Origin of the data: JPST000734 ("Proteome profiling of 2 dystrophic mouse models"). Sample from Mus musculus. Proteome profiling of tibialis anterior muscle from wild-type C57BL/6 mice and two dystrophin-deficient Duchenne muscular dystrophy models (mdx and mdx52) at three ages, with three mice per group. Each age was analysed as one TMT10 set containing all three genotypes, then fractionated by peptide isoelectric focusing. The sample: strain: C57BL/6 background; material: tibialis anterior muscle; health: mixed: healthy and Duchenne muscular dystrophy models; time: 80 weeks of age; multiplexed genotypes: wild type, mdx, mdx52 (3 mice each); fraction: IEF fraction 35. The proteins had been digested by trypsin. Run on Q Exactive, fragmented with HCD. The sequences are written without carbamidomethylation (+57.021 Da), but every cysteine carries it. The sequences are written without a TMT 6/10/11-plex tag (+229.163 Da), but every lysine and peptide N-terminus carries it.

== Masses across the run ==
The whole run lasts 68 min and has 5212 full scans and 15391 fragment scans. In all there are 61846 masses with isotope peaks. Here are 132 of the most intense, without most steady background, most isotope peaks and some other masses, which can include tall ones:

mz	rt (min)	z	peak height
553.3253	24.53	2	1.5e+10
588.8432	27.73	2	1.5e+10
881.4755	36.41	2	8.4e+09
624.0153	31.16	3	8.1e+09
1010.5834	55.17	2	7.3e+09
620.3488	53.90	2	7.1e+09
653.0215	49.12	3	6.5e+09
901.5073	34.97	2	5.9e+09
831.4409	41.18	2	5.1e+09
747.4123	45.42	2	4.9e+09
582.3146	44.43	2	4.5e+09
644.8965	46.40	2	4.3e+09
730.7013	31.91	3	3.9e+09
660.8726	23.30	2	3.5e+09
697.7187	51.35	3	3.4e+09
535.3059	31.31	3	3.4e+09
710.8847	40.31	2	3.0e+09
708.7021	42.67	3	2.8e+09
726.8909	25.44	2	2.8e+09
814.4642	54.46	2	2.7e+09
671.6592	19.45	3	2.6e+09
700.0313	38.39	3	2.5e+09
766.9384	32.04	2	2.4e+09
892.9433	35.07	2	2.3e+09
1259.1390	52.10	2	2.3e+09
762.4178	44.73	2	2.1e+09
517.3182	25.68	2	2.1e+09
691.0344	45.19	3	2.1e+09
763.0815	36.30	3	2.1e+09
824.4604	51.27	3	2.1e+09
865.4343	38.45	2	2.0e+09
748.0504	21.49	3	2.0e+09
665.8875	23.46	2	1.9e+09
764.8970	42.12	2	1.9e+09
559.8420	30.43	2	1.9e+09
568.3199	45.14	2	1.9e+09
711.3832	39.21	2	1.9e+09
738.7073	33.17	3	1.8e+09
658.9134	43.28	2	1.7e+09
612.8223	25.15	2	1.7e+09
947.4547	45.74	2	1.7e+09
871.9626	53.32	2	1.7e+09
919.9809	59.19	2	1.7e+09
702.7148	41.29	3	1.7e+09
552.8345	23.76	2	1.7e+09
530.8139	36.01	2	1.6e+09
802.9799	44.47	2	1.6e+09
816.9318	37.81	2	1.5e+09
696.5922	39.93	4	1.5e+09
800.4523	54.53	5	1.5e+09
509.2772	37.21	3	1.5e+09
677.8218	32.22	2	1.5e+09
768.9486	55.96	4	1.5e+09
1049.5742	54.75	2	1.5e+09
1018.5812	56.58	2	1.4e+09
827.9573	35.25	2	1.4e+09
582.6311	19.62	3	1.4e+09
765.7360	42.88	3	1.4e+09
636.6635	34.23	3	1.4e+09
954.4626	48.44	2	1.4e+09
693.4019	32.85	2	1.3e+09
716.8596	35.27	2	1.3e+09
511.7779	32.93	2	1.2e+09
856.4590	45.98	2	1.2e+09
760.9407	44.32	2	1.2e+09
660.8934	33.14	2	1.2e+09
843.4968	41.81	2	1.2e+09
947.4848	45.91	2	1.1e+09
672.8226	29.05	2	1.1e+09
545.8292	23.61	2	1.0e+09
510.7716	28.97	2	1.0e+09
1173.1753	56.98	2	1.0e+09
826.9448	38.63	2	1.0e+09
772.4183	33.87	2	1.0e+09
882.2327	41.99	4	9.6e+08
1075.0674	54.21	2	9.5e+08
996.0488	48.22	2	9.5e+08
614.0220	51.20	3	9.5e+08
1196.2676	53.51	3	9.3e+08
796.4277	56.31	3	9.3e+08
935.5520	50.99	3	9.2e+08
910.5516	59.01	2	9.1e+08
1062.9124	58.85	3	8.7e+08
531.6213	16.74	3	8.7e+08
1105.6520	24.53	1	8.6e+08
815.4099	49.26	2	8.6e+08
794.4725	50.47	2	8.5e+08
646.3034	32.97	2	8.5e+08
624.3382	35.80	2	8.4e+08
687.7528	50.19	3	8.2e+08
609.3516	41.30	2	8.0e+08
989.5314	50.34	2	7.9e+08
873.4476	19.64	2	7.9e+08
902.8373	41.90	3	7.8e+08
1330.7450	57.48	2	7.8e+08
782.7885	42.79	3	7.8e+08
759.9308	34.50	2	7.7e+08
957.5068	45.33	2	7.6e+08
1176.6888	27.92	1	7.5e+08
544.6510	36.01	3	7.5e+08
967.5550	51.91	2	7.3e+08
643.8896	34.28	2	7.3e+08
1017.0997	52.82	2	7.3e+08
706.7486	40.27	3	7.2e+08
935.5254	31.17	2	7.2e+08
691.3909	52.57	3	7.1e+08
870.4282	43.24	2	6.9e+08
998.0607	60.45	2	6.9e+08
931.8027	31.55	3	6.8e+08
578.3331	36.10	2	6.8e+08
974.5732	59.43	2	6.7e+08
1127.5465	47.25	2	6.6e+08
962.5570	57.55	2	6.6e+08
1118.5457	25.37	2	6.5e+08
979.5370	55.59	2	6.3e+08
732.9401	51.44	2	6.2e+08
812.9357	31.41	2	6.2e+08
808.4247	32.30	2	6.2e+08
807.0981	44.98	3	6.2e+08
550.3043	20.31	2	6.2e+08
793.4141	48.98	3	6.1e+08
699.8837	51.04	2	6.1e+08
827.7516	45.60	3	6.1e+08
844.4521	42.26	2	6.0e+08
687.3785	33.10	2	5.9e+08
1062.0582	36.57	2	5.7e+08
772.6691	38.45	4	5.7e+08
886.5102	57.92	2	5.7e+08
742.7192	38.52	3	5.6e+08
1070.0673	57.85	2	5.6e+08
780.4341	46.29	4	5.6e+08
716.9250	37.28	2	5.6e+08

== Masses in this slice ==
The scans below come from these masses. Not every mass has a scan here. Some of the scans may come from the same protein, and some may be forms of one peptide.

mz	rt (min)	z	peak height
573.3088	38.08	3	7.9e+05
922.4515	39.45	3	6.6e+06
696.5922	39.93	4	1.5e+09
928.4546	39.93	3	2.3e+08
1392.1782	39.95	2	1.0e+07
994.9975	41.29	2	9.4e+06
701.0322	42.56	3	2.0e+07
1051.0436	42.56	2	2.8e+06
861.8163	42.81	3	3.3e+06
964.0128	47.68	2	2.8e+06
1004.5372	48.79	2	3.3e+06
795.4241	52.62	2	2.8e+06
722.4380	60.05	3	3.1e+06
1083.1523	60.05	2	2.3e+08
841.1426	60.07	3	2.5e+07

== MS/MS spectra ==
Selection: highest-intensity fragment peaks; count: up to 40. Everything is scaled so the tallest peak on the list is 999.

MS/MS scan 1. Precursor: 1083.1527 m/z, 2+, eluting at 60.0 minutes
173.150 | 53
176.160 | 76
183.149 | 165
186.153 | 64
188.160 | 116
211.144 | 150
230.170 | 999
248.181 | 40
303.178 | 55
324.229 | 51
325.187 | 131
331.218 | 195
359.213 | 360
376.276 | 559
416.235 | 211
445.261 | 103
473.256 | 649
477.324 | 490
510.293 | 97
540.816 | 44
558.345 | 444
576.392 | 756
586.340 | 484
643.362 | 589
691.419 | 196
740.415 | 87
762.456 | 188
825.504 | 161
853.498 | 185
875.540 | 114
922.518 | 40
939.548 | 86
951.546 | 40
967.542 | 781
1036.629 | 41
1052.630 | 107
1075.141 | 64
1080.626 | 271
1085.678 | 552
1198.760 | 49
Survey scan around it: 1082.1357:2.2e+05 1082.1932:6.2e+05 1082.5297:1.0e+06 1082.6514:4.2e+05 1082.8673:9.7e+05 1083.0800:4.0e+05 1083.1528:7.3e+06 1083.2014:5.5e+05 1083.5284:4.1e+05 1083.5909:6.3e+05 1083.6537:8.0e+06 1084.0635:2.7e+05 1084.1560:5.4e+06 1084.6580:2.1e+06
ID: EGGLGPLNIPLLADVTK
Confidence: confident, 99%
From: Peroxiredoxin-2 (Prdx2, Q61171)
Labelled peaks:
173.150 | 53 "?"
176.160 | 76 "?"
183.149 | 165 "PL-CO internal"
186.153 | 64 "?"
188.160 | 116 "?"
211.144 | 150 "PL internal"
230.170 | 999 "intact tag"
248.181 | 40 "?"
303.178 | 55 "?"
324.229 | 51 "IPL internal"
325.187 | 131 "PLN internal"
331.218 | 195 "a1"
359.213 | 360 "b1"
376.276 | 559 "y1"
416.235 | 211 "b2"
445.261 | 103 "a3"
473.256 | 649 "b3"
477.324 | 490 "y2"
510.293 | 97 "PLLAD internal"
540.816 | 44 "?"
558.345 | 444 "a4"
576.392 | 756 "y3"
586.340 | 484 "b4"
643.362 | 589 "b5"
691.419 | 196 "y4"
740.415 | 87 "b6"
762.456 | 188 "y5"
825.504 | 161 "a7"
853.498 | 185 "b7"
875.540 | 114 "y6"
922.518 | 40 "?"
939.548 | 86 "a8"
951.546 | 40 "?"
967.542 | 781 "b8"
1036.629 | 41 "?"
1052.630 | 107 "a9"
1075.141 | 64 "?"
1080.626 | 271 "b9"
1085.678 | 552 "y8"
1198.760 | 49 "y9"

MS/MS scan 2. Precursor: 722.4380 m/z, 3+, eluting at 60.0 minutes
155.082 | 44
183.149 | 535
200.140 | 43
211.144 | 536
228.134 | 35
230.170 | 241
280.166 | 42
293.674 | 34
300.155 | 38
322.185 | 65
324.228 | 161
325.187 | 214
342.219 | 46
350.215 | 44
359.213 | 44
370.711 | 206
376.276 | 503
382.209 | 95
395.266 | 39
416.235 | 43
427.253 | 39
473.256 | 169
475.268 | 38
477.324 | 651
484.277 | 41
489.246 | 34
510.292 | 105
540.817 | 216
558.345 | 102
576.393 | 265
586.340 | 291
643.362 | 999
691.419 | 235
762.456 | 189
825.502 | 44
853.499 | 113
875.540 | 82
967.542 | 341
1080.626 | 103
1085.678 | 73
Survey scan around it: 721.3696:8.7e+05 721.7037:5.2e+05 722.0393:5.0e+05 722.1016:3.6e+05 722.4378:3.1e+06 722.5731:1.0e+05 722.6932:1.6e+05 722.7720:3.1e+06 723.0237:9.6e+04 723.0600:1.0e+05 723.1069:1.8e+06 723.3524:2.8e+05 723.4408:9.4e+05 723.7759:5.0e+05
The same neutral mass as scan 1, in a different charge state and at about the same time. Shared peaks include that scan's b9, y1, y2, y3, y4, y5, y6 and y8.
ID: EGGLGPLNIPLLADVTK
Confidence: confident, 99%
From: Peroxiredoxin-2 (Prdx2, Q61171)
Labelled peaks:
155.082 | 44 "GP internal"
183.149 | 535 "PL-CO internal"
200.140 | 43 "LN-CO internal"
211.144 | 536 "PL internal"
228.134 | 35 "LN internal"
230.170 | 241 "intact tag"
280.166 | 42 "?"
293.674 | 34 "?"
300.155 | 38 "LAD internal"
322.185 | 65 "?"
324.228 | 161 "IPL internal"
325.187 | 214 "PLN internal"
342.219 | 46 "?"
350.215 | 44 "?"
359.213 | 44 "b1"
370.711 | 206 "?"
376.276 | 503 "y1"
382.209 | 95 "GPLN internal"
395.266 | 39 "PLLA internal"
416.235 | 43 "b2"
427.253 | 39 "?"
473.256 | 169 "b3"
475.268 | 38 "?"
477.324 | 651 "y2"
484.277 | 41 "?"
489.246 | 34 "?"
510.292 | 105 "PLLAD internal"
540.817 | 216 "?"
558.345 | 102 "a4"
576.393 | 265 "y3"
586.340 | 291 "b4"
643.362 | 999 "b5"
691.419 | 235 "y4"
762.456 | 189 "y5"
825.502 | 44 "a7"
853.499 | 113 "b7"
875.540 | 82 "y6"
967.542 | 341 "b8"
1080.626 | 103 "b9"
1085.678 | 73 "y8"

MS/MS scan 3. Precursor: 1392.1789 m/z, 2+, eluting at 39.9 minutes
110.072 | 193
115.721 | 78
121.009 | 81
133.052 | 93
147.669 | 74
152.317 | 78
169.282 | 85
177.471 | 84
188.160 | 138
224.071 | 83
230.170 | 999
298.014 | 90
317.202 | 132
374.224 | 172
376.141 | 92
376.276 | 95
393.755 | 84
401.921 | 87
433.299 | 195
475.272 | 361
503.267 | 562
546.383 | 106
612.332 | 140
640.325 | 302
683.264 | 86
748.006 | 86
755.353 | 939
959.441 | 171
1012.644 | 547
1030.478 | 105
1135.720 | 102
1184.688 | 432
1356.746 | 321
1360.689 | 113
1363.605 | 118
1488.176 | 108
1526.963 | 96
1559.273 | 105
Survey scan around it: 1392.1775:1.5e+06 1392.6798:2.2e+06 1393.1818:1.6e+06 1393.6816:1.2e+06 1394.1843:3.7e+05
ID: SGEHDFGAAFDGDGDRNM(+15.99)ILGK
Confidence: confident, 99%
From: Phosphoglucomutase-1 (Pgm1, Q9D0F9)
Labelled peaks:
110.072 | 193 "imm. H"
115.721 | 78 "?"
121.009 | 81 "?"
133.052 | 93 "?"
147.669 | 74 "?"
152.317 | 78 "?"
169.282 | 85 "?"
177.471 | 84 "?"
188.160 | 138 "?"
224.071 | 83 "?"
230.170 | 999 "intact tag"
298.014 | 90 "?"
317.202 | 132 "b1"
374.224 | 172 "b2"
376.141 | 92 "?"
376.276 | 95 "y1"
393.755 | 84 "?"
401.921 | 87 "?"
433.299 | 195 "y2"
475.272 | 361 "a3"
503.267 | 562 "b3"
546.383 | 106 "y3"
612.332 | 140 "a4"
640.325 | 302 "b4"
683.264 | 86 "?"
748.006 | 86 "?"
755.353 | 939 "b5"
959.441 | 171 "b7"
1012.644 | 547 "y7-CH4SO"
1030.478 | 105 "b8"
1135.720 | 102 "?"
1184.688 | 432 "y9-CH4SO"
1356.746 | 321 "y11-CH4SO"
1360.689 | 113 "?"
1363.605 | 118 "b11"
1488.176 | 108 "?"
1526.963 | 96 "?"
1559.273 | 105 "?"

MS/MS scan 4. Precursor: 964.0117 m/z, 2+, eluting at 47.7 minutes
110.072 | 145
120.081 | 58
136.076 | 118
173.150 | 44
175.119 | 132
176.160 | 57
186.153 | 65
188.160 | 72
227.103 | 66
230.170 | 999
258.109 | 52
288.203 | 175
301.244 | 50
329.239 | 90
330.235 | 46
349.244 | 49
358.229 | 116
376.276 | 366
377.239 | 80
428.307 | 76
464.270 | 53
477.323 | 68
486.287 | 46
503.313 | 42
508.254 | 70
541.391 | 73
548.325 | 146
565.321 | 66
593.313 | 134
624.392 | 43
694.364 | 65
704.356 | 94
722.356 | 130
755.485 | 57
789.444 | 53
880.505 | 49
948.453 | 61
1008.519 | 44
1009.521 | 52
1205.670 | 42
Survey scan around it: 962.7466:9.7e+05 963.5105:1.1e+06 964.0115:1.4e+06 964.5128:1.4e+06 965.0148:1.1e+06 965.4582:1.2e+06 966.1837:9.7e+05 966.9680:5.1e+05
ID: FSEEPEVAANFTK
Confidence: confident, 99%
From: Nucleolar protein 56 (Nop56, Q9D6Z1)
Labelled peaks:
110.072 | 145 "?"
120.081 | 58 "imm. F"
136.076 | 118 "?"
173.150 | 44 "?"
175.119 | 132 "?"
176.160 | 57 "?"
186.153 | 65 "?"
188.160 | 72 "?"
227.103 | 66 "?"
230.170 | 999 "intact tag"
258.109 | 52 "?"
288.203 | 175 "?"
301.244 | 50 "?"
329.239 | 90 "?"
330.235 | 46 "?"
349.244 | 49 "a1"
358.229 | 116 "?"
376.276 | 366 "y1"
377.239 | 80 "b1"
428.307 | 76 "?"
464.270 | 53 "b2"
477.323 | 68 "y2"
486.287 | 46 "?"
503.313 | 42 "?"
508.254 | 70 "?"
541.391 | 73 "?"
548.325 | 146 "?"
565.321 | 66 "a3"
593.313 | 134 "b3"
624.392 | 43 "y3"
694.364 | 65 "a4"
704.356 | 94 "?"
722.356 | 130 "b4"
755.485 | 57 "?"
789.444 | 53 "?"
880.505 | 49 "y6"
948.453 | 61 "b6"
1008.519 | 44 "?"
1009.521 | 52 "?"
1205.670 | 42 "y9"

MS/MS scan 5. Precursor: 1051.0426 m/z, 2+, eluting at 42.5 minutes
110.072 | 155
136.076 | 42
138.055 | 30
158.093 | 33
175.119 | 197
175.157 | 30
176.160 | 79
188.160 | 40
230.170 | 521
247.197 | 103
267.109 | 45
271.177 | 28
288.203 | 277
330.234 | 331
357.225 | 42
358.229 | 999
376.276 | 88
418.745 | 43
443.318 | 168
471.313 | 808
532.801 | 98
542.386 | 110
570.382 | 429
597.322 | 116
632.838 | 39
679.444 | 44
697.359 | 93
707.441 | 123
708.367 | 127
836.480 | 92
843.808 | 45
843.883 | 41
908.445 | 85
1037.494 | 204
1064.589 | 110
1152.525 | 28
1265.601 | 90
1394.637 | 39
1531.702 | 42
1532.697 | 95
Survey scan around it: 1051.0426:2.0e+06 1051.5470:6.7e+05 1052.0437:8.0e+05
ID: QLVHELDEAEYQEIR
Confidence: confident, 99%
From: Proteasome activator complex subunit 1 (Psme1, P97371)
Labelled peaks:
110.072 | 155 "imm. H"
136.076 | 42 "imm. Y"
138.055 | 30 "?"
158.093 | 33 "y1-NH3"
175.119 | 197 "y1"
175.157 | 30 "?"
176.160 | 79 "?"
188.160 | 40 "?"
230.170 | 521 "intact tag"
247.197 | 103 "?"
267.109 | 45 "HE internal"
271.177 | 28 "y2-NH3"
288.203 | 277 "y2"
330.234 | 331 "a1"
357.225 | 42 "?"
358.229 | 999 "b1"
376.276 | 88 "?"
418.745 | 43 "?"
443.318 | 168 "a2"
471.313 | 808 "b2"
532.801 | 98 "b7(2+)"
542.386 | 110 "a3"
570.382 | 429 "b3"
597.322 | 116 "b8(2+)"
632.838 | 39 "b9(2+)"
679.444 | 44 "a4"
697.359 | 93 "b10(2+)"
707.441 | 123 "b4"
708.367 | 127 "y5"
836.480 | 92 "b5"
843.808 | 45 "?"
843.883 | 41 "?"
908.445 | 85 "y7"
1037.494 | 204 "y8"
1064.589 | 110 "b7"
1152.525 | 28 "y9"
1265.601 | 90 "y10"
1394.637 | 39 "y11"
1531.702 | 42 "y12"
1532.697 | 95 "?"

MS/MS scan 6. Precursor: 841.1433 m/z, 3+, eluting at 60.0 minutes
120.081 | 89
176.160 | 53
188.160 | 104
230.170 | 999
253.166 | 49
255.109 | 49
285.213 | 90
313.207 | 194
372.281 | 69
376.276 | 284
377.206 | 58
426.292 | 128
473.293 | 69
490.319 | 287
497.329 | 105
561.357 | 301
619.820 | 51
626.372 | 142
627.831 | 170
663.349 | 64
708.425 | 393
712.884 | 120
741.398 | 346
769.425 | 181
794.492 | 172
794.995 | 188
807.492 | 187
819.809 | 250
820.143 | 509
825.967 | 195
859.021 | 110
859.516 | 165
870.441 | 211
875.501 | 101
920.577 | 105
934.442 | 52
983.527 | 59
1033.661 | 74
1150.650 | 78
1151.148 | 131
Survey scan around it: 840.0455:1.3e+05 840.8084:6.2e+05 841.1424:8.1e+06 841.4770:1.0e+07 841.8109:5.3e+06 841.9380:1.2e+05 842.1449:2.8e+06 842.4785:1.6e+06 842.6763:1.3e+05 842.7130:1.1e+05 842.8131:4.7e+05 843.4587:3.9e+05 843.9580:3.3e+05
ID: M(+15.99)LAEDELRDAVLLVFANK
Confidence: confident, 99%
From: ADP-ribosylation factor 1 (Arf1, P84078) (or a close relative)
Labelled peaks:
120.081 | 89 "imm. F"
176.160 | 53 "?"
188.160 | 104 "?"
230.170 | 999 "intact tag"
253.166 | 49 "?"
255.109 | 49 "?"
285.213 | 90 "?"
313.207 | 194 "?"
372.281 | 69 "?"
376.276 | 284 "y1"
377.206 | 58 "b1"
426.292 | 128 "b2-CH4SO"
473.293 | 69 "y2-NH3"
490.319 | 287 "y2"
497.329 | 105 "b3-CH4SO"
561.357 | 301 "y3"
619.820 | 51 "?"
626.372 | 142 "b4-CH4SO"
627.831 | 170 "?"
663.349 | 64 "?"
708.425 | 393 "y4"
712.884 | 120 "?"
741.398 | 346 "b5-CH4SO"
769.425 | 181 "?"
794.492 | 172 "y12(2+)"
794.995 | 188 "y12(2+)+i"
807.492 | 187 "y5"
819.809 | 250 "p-CH4SO(3+)"
820.143 | 509 "p-CH4SO(3+)+i"
825.967 | 195 "?"
859.021 | 110 "y13(2+)"
859.516 | 165 "y13(2+)+i"
870.441 | 211 "b6-CH4SO"
875.501 | 101 "?"
920.577 | 105 "y6"
934.442 | 52 "b6"
983.527 | 59 "b7-CH4SO"
1033.661 | 74 "y7"
1150.650 | 78 "?"
1151.148 | 131 "?"

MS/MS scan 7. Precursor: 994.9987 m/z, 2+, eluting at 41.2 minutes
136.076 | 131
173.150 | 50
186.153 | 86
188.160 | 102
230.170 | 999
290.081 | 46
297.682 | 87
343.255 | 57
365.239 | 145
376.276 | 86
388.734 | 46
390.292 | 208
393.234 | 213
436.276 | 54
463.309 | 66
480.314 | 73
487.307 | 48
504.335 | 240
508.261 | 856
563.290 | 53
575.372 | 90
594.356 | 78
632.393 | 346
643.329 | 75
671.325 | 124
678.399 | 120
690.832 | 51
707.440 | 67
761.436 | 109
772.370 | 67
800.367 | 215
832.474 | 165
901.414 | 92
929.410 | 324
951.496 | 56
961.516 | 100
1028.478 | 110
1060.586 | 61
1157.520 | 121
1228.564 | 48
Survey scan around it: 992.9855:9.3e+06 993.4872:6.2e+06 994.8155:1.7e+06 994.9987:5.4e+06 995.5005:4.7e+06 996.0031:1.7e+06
ID: not identified

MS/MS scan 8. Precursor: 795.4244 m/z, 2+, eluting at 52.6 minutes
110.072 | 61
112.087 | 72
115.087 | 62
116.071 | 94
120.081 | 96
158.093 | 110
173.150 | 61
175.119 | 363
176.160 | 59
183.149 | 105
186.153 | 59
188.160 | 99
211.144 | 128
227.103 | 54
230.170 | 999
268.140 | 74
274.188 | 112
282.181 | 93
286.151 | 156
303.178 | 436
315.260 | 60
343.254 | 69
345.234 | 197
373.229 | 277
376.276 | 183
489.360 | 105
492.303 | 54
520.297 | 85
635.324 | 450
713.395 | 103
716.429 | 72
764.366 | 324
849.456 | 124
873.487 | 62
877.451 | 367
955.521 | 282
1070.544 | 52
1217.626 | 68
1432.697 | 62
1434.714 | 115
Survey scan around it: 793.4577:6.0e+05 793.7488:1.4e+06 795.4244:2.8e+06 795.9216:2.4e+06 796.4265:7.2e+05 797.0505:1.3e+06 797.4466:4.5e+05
ID: unknown

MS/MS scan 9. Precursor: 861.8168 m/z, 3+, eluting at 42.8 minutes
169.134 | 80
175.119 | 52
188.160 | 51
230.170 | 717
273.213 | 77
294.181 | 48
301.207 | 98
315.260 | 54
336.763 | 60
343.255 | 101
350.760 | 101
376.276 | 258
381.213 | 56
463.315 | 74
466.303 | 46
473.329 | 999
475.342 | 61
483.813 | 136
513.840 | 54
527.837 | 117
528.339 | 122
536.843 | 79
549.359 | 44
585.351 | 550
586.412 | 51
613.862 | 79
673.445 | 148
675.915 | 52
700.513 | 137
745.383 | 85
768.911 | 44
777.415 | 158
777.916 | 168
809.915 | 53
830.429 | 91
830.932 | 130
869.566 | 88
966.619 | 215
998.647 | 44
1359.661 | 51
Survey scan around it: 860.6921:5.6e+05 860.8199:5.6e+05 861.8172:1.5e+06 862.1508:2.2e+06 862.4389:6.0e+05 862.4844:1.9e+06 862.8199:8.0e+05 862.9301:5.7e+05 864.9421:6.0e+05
ID: LKPQEN(+0.98)GM(+15.99)EDPPVSLPK
Confidence: confident, 98%
From: Nucleolar protein 56 (Nop56, Q9D6Z1)
Labelled peaks:
169.134 | 80 "?"
175.119 | 52 "?"
188.160 | 51 "?"
230.170 | 717 "intact tag"
273.213 | 77 "?"
294.181 | 48 "PPV internal"
301.207 | 98 "?"
315.260 | 54 "a1"
336.763 | 60 "?"
343.255 | 101 "b1"
350.760 | 101 "b2(2+)"
376.276 | 258 "y1"
381.213 | 56 "PPVS internal"
463.315 | 74 "b4(2+)"
466.303 | 46 "?"
473.329 | 999 "y2"
475.342 | 61 "?"
483.813 | 136 "y7(2+)"
513.840 | 54 "?"
527.837 | 117 "b5(2+)"
528.339 | 122 "b5(2+)+i"
536.843 | 79 "?"
549.359 | 44 "?"
585.351 | 550 "b6(2+)"
586.412 | 51 "y3"
613.862 | 79 "b7(2+)"
673.445 | 148 "y4"
675.915 | 52 "?"
700.513 | 137 "b2"
745.383 | 85 "?"
768.911 | 44 "?"
777.415 | 158 "?"
777.916 | 168 "?"
809.915 | 53 "?"
830.429 | 91 "?"
830.932 | 130 "?"
869.566 | 88 "y6"
966.619 | 215 "y7"
998.647 | 44 "?"
1359.661 | 51 "?"

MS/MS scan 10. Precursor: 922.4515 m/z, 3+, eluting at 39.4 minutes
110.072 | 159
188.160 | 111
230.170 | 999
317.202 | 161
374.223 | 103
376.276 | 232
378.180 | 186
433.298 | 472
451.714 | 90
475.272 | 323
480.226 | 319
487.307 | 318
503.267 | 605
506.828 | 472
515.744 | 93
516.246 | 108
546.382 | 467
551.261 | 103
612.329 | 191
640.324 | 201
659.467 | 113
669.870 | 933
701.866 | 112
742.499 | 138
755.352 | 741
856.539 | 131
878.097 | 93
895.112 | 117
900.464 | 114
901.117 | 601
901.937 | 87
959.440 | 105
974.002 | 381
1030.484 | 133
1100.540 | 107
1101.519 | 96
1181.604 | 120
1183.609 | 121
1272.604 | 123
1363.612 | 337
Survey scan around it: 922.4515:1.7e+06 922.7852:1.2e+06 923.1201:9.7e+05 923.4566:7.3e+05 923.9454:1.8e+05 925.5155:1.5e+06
ID: SGEHDFGAAFDGD(-18.01)GDRNM(+15.99)ILGK
Confidence: possible, 40%
Also possible: SGEHDFGAAFDGDGD(-18.01)RNM(+15.99)ILGK, possible, 40%
Too few site-determining ions to place the modification firmly.
From: Phosphoglucomutase-1 (Pgm1, Q9D0F9)
Labelled peaks (top candidate):
110.072 | 159 "imm. H"
188.160 | 111 "?"
230.170 | 999 "intact tag"
317.202 | 161 "b1"
374.223 | 103 "b2"
376.276 | 232 "y1"
378.180 | 186 "b5(2+)"
433.298 | 472 "y2"
451.714 | 90 "b6(2+)"
475.272 | 323 "a3"
480.226 | 319 "b7(2+)"
487.307 | 318 "?"
503.267 | 605 "b3"
506.828 | 472 "?"
515.744 | 93 "b8(2+)"
516.246 | 108 "b8(2+)+i"
546.382 | 467 "y3"
551.261 | 103 "b9(2+)"
612.329 | 191 "a4"
640.324 | 201 "b4"
659.467 | 113 "y4"
669.870 | 933 "y11-CH4SO(2+)"
701.866 | 112 "y11(2+)"
742.499 | 138 "y5-CH4SO"
755.352 | 741 "b5"
856.539 | 131 "?"
878.097 | 93 "?"
895.112 | 117 "?"
900.464 | 114 "?"
901.117 | 601 "p-CH4SO(3+)"
901.937 | 87 "?"
959.440 | 105 "b7"
974.002 | 381 "?"
1030.484 | 133 "b8"
1100.540 | 107 "?"
1101.519 | 96 "b9"
1181.604 | 120 "?"
1183.609 | 121 "?"
1272.604 | 123 "?"
1363.612 | 337 "b11"

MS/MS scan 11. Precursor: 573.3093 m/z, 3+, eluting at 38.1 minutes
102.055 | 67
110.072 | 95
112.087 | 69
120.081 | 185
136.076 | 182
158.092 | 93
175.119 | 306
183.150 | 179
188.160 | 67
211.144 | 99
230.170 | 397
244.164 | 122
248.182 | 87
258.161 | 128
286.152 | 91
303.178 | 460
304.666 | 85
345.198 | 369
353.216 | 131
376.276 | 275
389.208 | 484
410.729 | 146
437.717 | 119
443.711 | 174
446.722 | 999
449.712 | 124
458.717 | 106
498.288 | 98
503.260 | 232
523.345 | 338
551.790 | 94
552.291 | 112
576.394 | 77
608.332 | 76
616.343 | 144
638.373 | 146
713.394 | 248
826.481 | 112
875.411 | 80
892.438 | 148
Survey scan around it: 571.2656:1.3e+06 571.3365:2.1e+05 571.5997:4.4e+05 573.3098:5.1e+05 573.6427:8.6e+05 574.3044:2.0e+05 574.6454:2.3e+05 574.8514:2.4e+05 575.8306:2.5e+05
ID: REFDDLPLAEQR
Confidence: confident, 99%
From: Sarcoplasmic/endoplasmic reticulum calcium ATPase 1 (Atp2a1, Q8R429)
Labelled peaks:
102.055 | 67 "imm. E"
110.072 | 95 "?"
112.087 | 69 "imm. R-NH3"
120.081 | 185 "imm. F"
136.076 | 182 "?"
158.092 | 93 "y1-NH3"
175.119 | 306 "y1"
183.150 | 179 "LP-CO internal"
188.160 | 67 "?"
211.144 | 99 "LP internal"
230.170 | 397 "intact tag"
244.164 | 122 "?"
248.182 | 87 "?"
258.161 | 128 "b2(2+)"
286.152 | 91 "y2-NH3"
303.178 | 460 "y2"
304.666 | 85 "?"
345.198 | 369 "?"
353.216 | 131 "?"
376.276 | 275 "?"
389.208 | 484 "b4(2+)"
410.729 | 146 "?"
437.717 | 119 "b5-H2O(2+)"
443.711 | 174 "?"
446.722 | 999 "b5(2+)"
449.712 | 124 "?"
458.717 | 106 "?"
498.288 | 98 "b2-NH3"
503.260 | 232 "y4"
523.345 | 338 "?"
551.790 | 94 "b7(2+)"
552.291 | 112 "b7(2+)+i"
576.394 | 77 "?"
608.332 | 76 "b8(2+)"
616.343 | 144 "y5"
638.373 | 146 "?"
713.394 | 248 "y6"
826.481 | 112 "y7"
875.411 | 80 "b5-NH3"
892.438 | 148 "b5"

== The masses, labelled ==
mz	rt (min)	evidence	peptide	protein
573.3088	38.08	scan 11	REFDDLPLAEQR	Atp2a1
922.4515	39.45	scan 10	SGEHDFGAAFDGD(-18.01)GDRNM(+15.99)ILGK (site uncertain)	Pgm1
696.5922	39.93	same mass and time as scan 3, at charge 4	SGEHDFGAAFDGDGDRNM(+15.99)ILGK	Pgm1
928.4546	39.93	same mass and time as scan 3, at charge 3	SGEHDFGAAFDGDGDRNM(+15.99)ILGK	Pgm1
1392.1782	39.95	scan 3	SGEHDFGAAFDGDGDRNM(+15.99)ILGK	Pgm1
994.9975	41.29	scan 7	unlabelled	-
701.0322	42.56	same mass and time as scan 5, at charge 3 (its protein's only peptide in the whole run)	QLVHELDEAEYQEIR	Psme1 (rests on one peptide)
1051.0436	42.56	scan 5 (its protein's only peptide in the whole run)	QLVHELDEAEYQEIR	Psme1 (rests on one peptide)
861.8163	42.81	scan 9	LKPQEN(+0.98)GM(+15.99)EDPPVSLPK	Nop56
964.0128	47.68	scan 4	FSEEPEVAANFTK	Nop56
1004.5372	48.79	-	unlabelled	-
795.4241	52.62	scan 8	unlabelled	-
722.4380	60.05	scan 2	EGGLGPLNIPLLADVTK	Prdx2
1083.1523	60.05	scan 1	EGGLGPLNIPLLADVTK	Prdx2
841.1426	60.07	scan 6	M(+15.99)LAEDELRDAVLLVFANK	Arf1 (or a close relative)

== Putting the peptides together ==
- Scans 4 and 9: 2 peptides of Nucleolar protein 56 (Nop56, Q9D6Z1). These scans cover residues 484-500 and 553-565 of its 580 residues.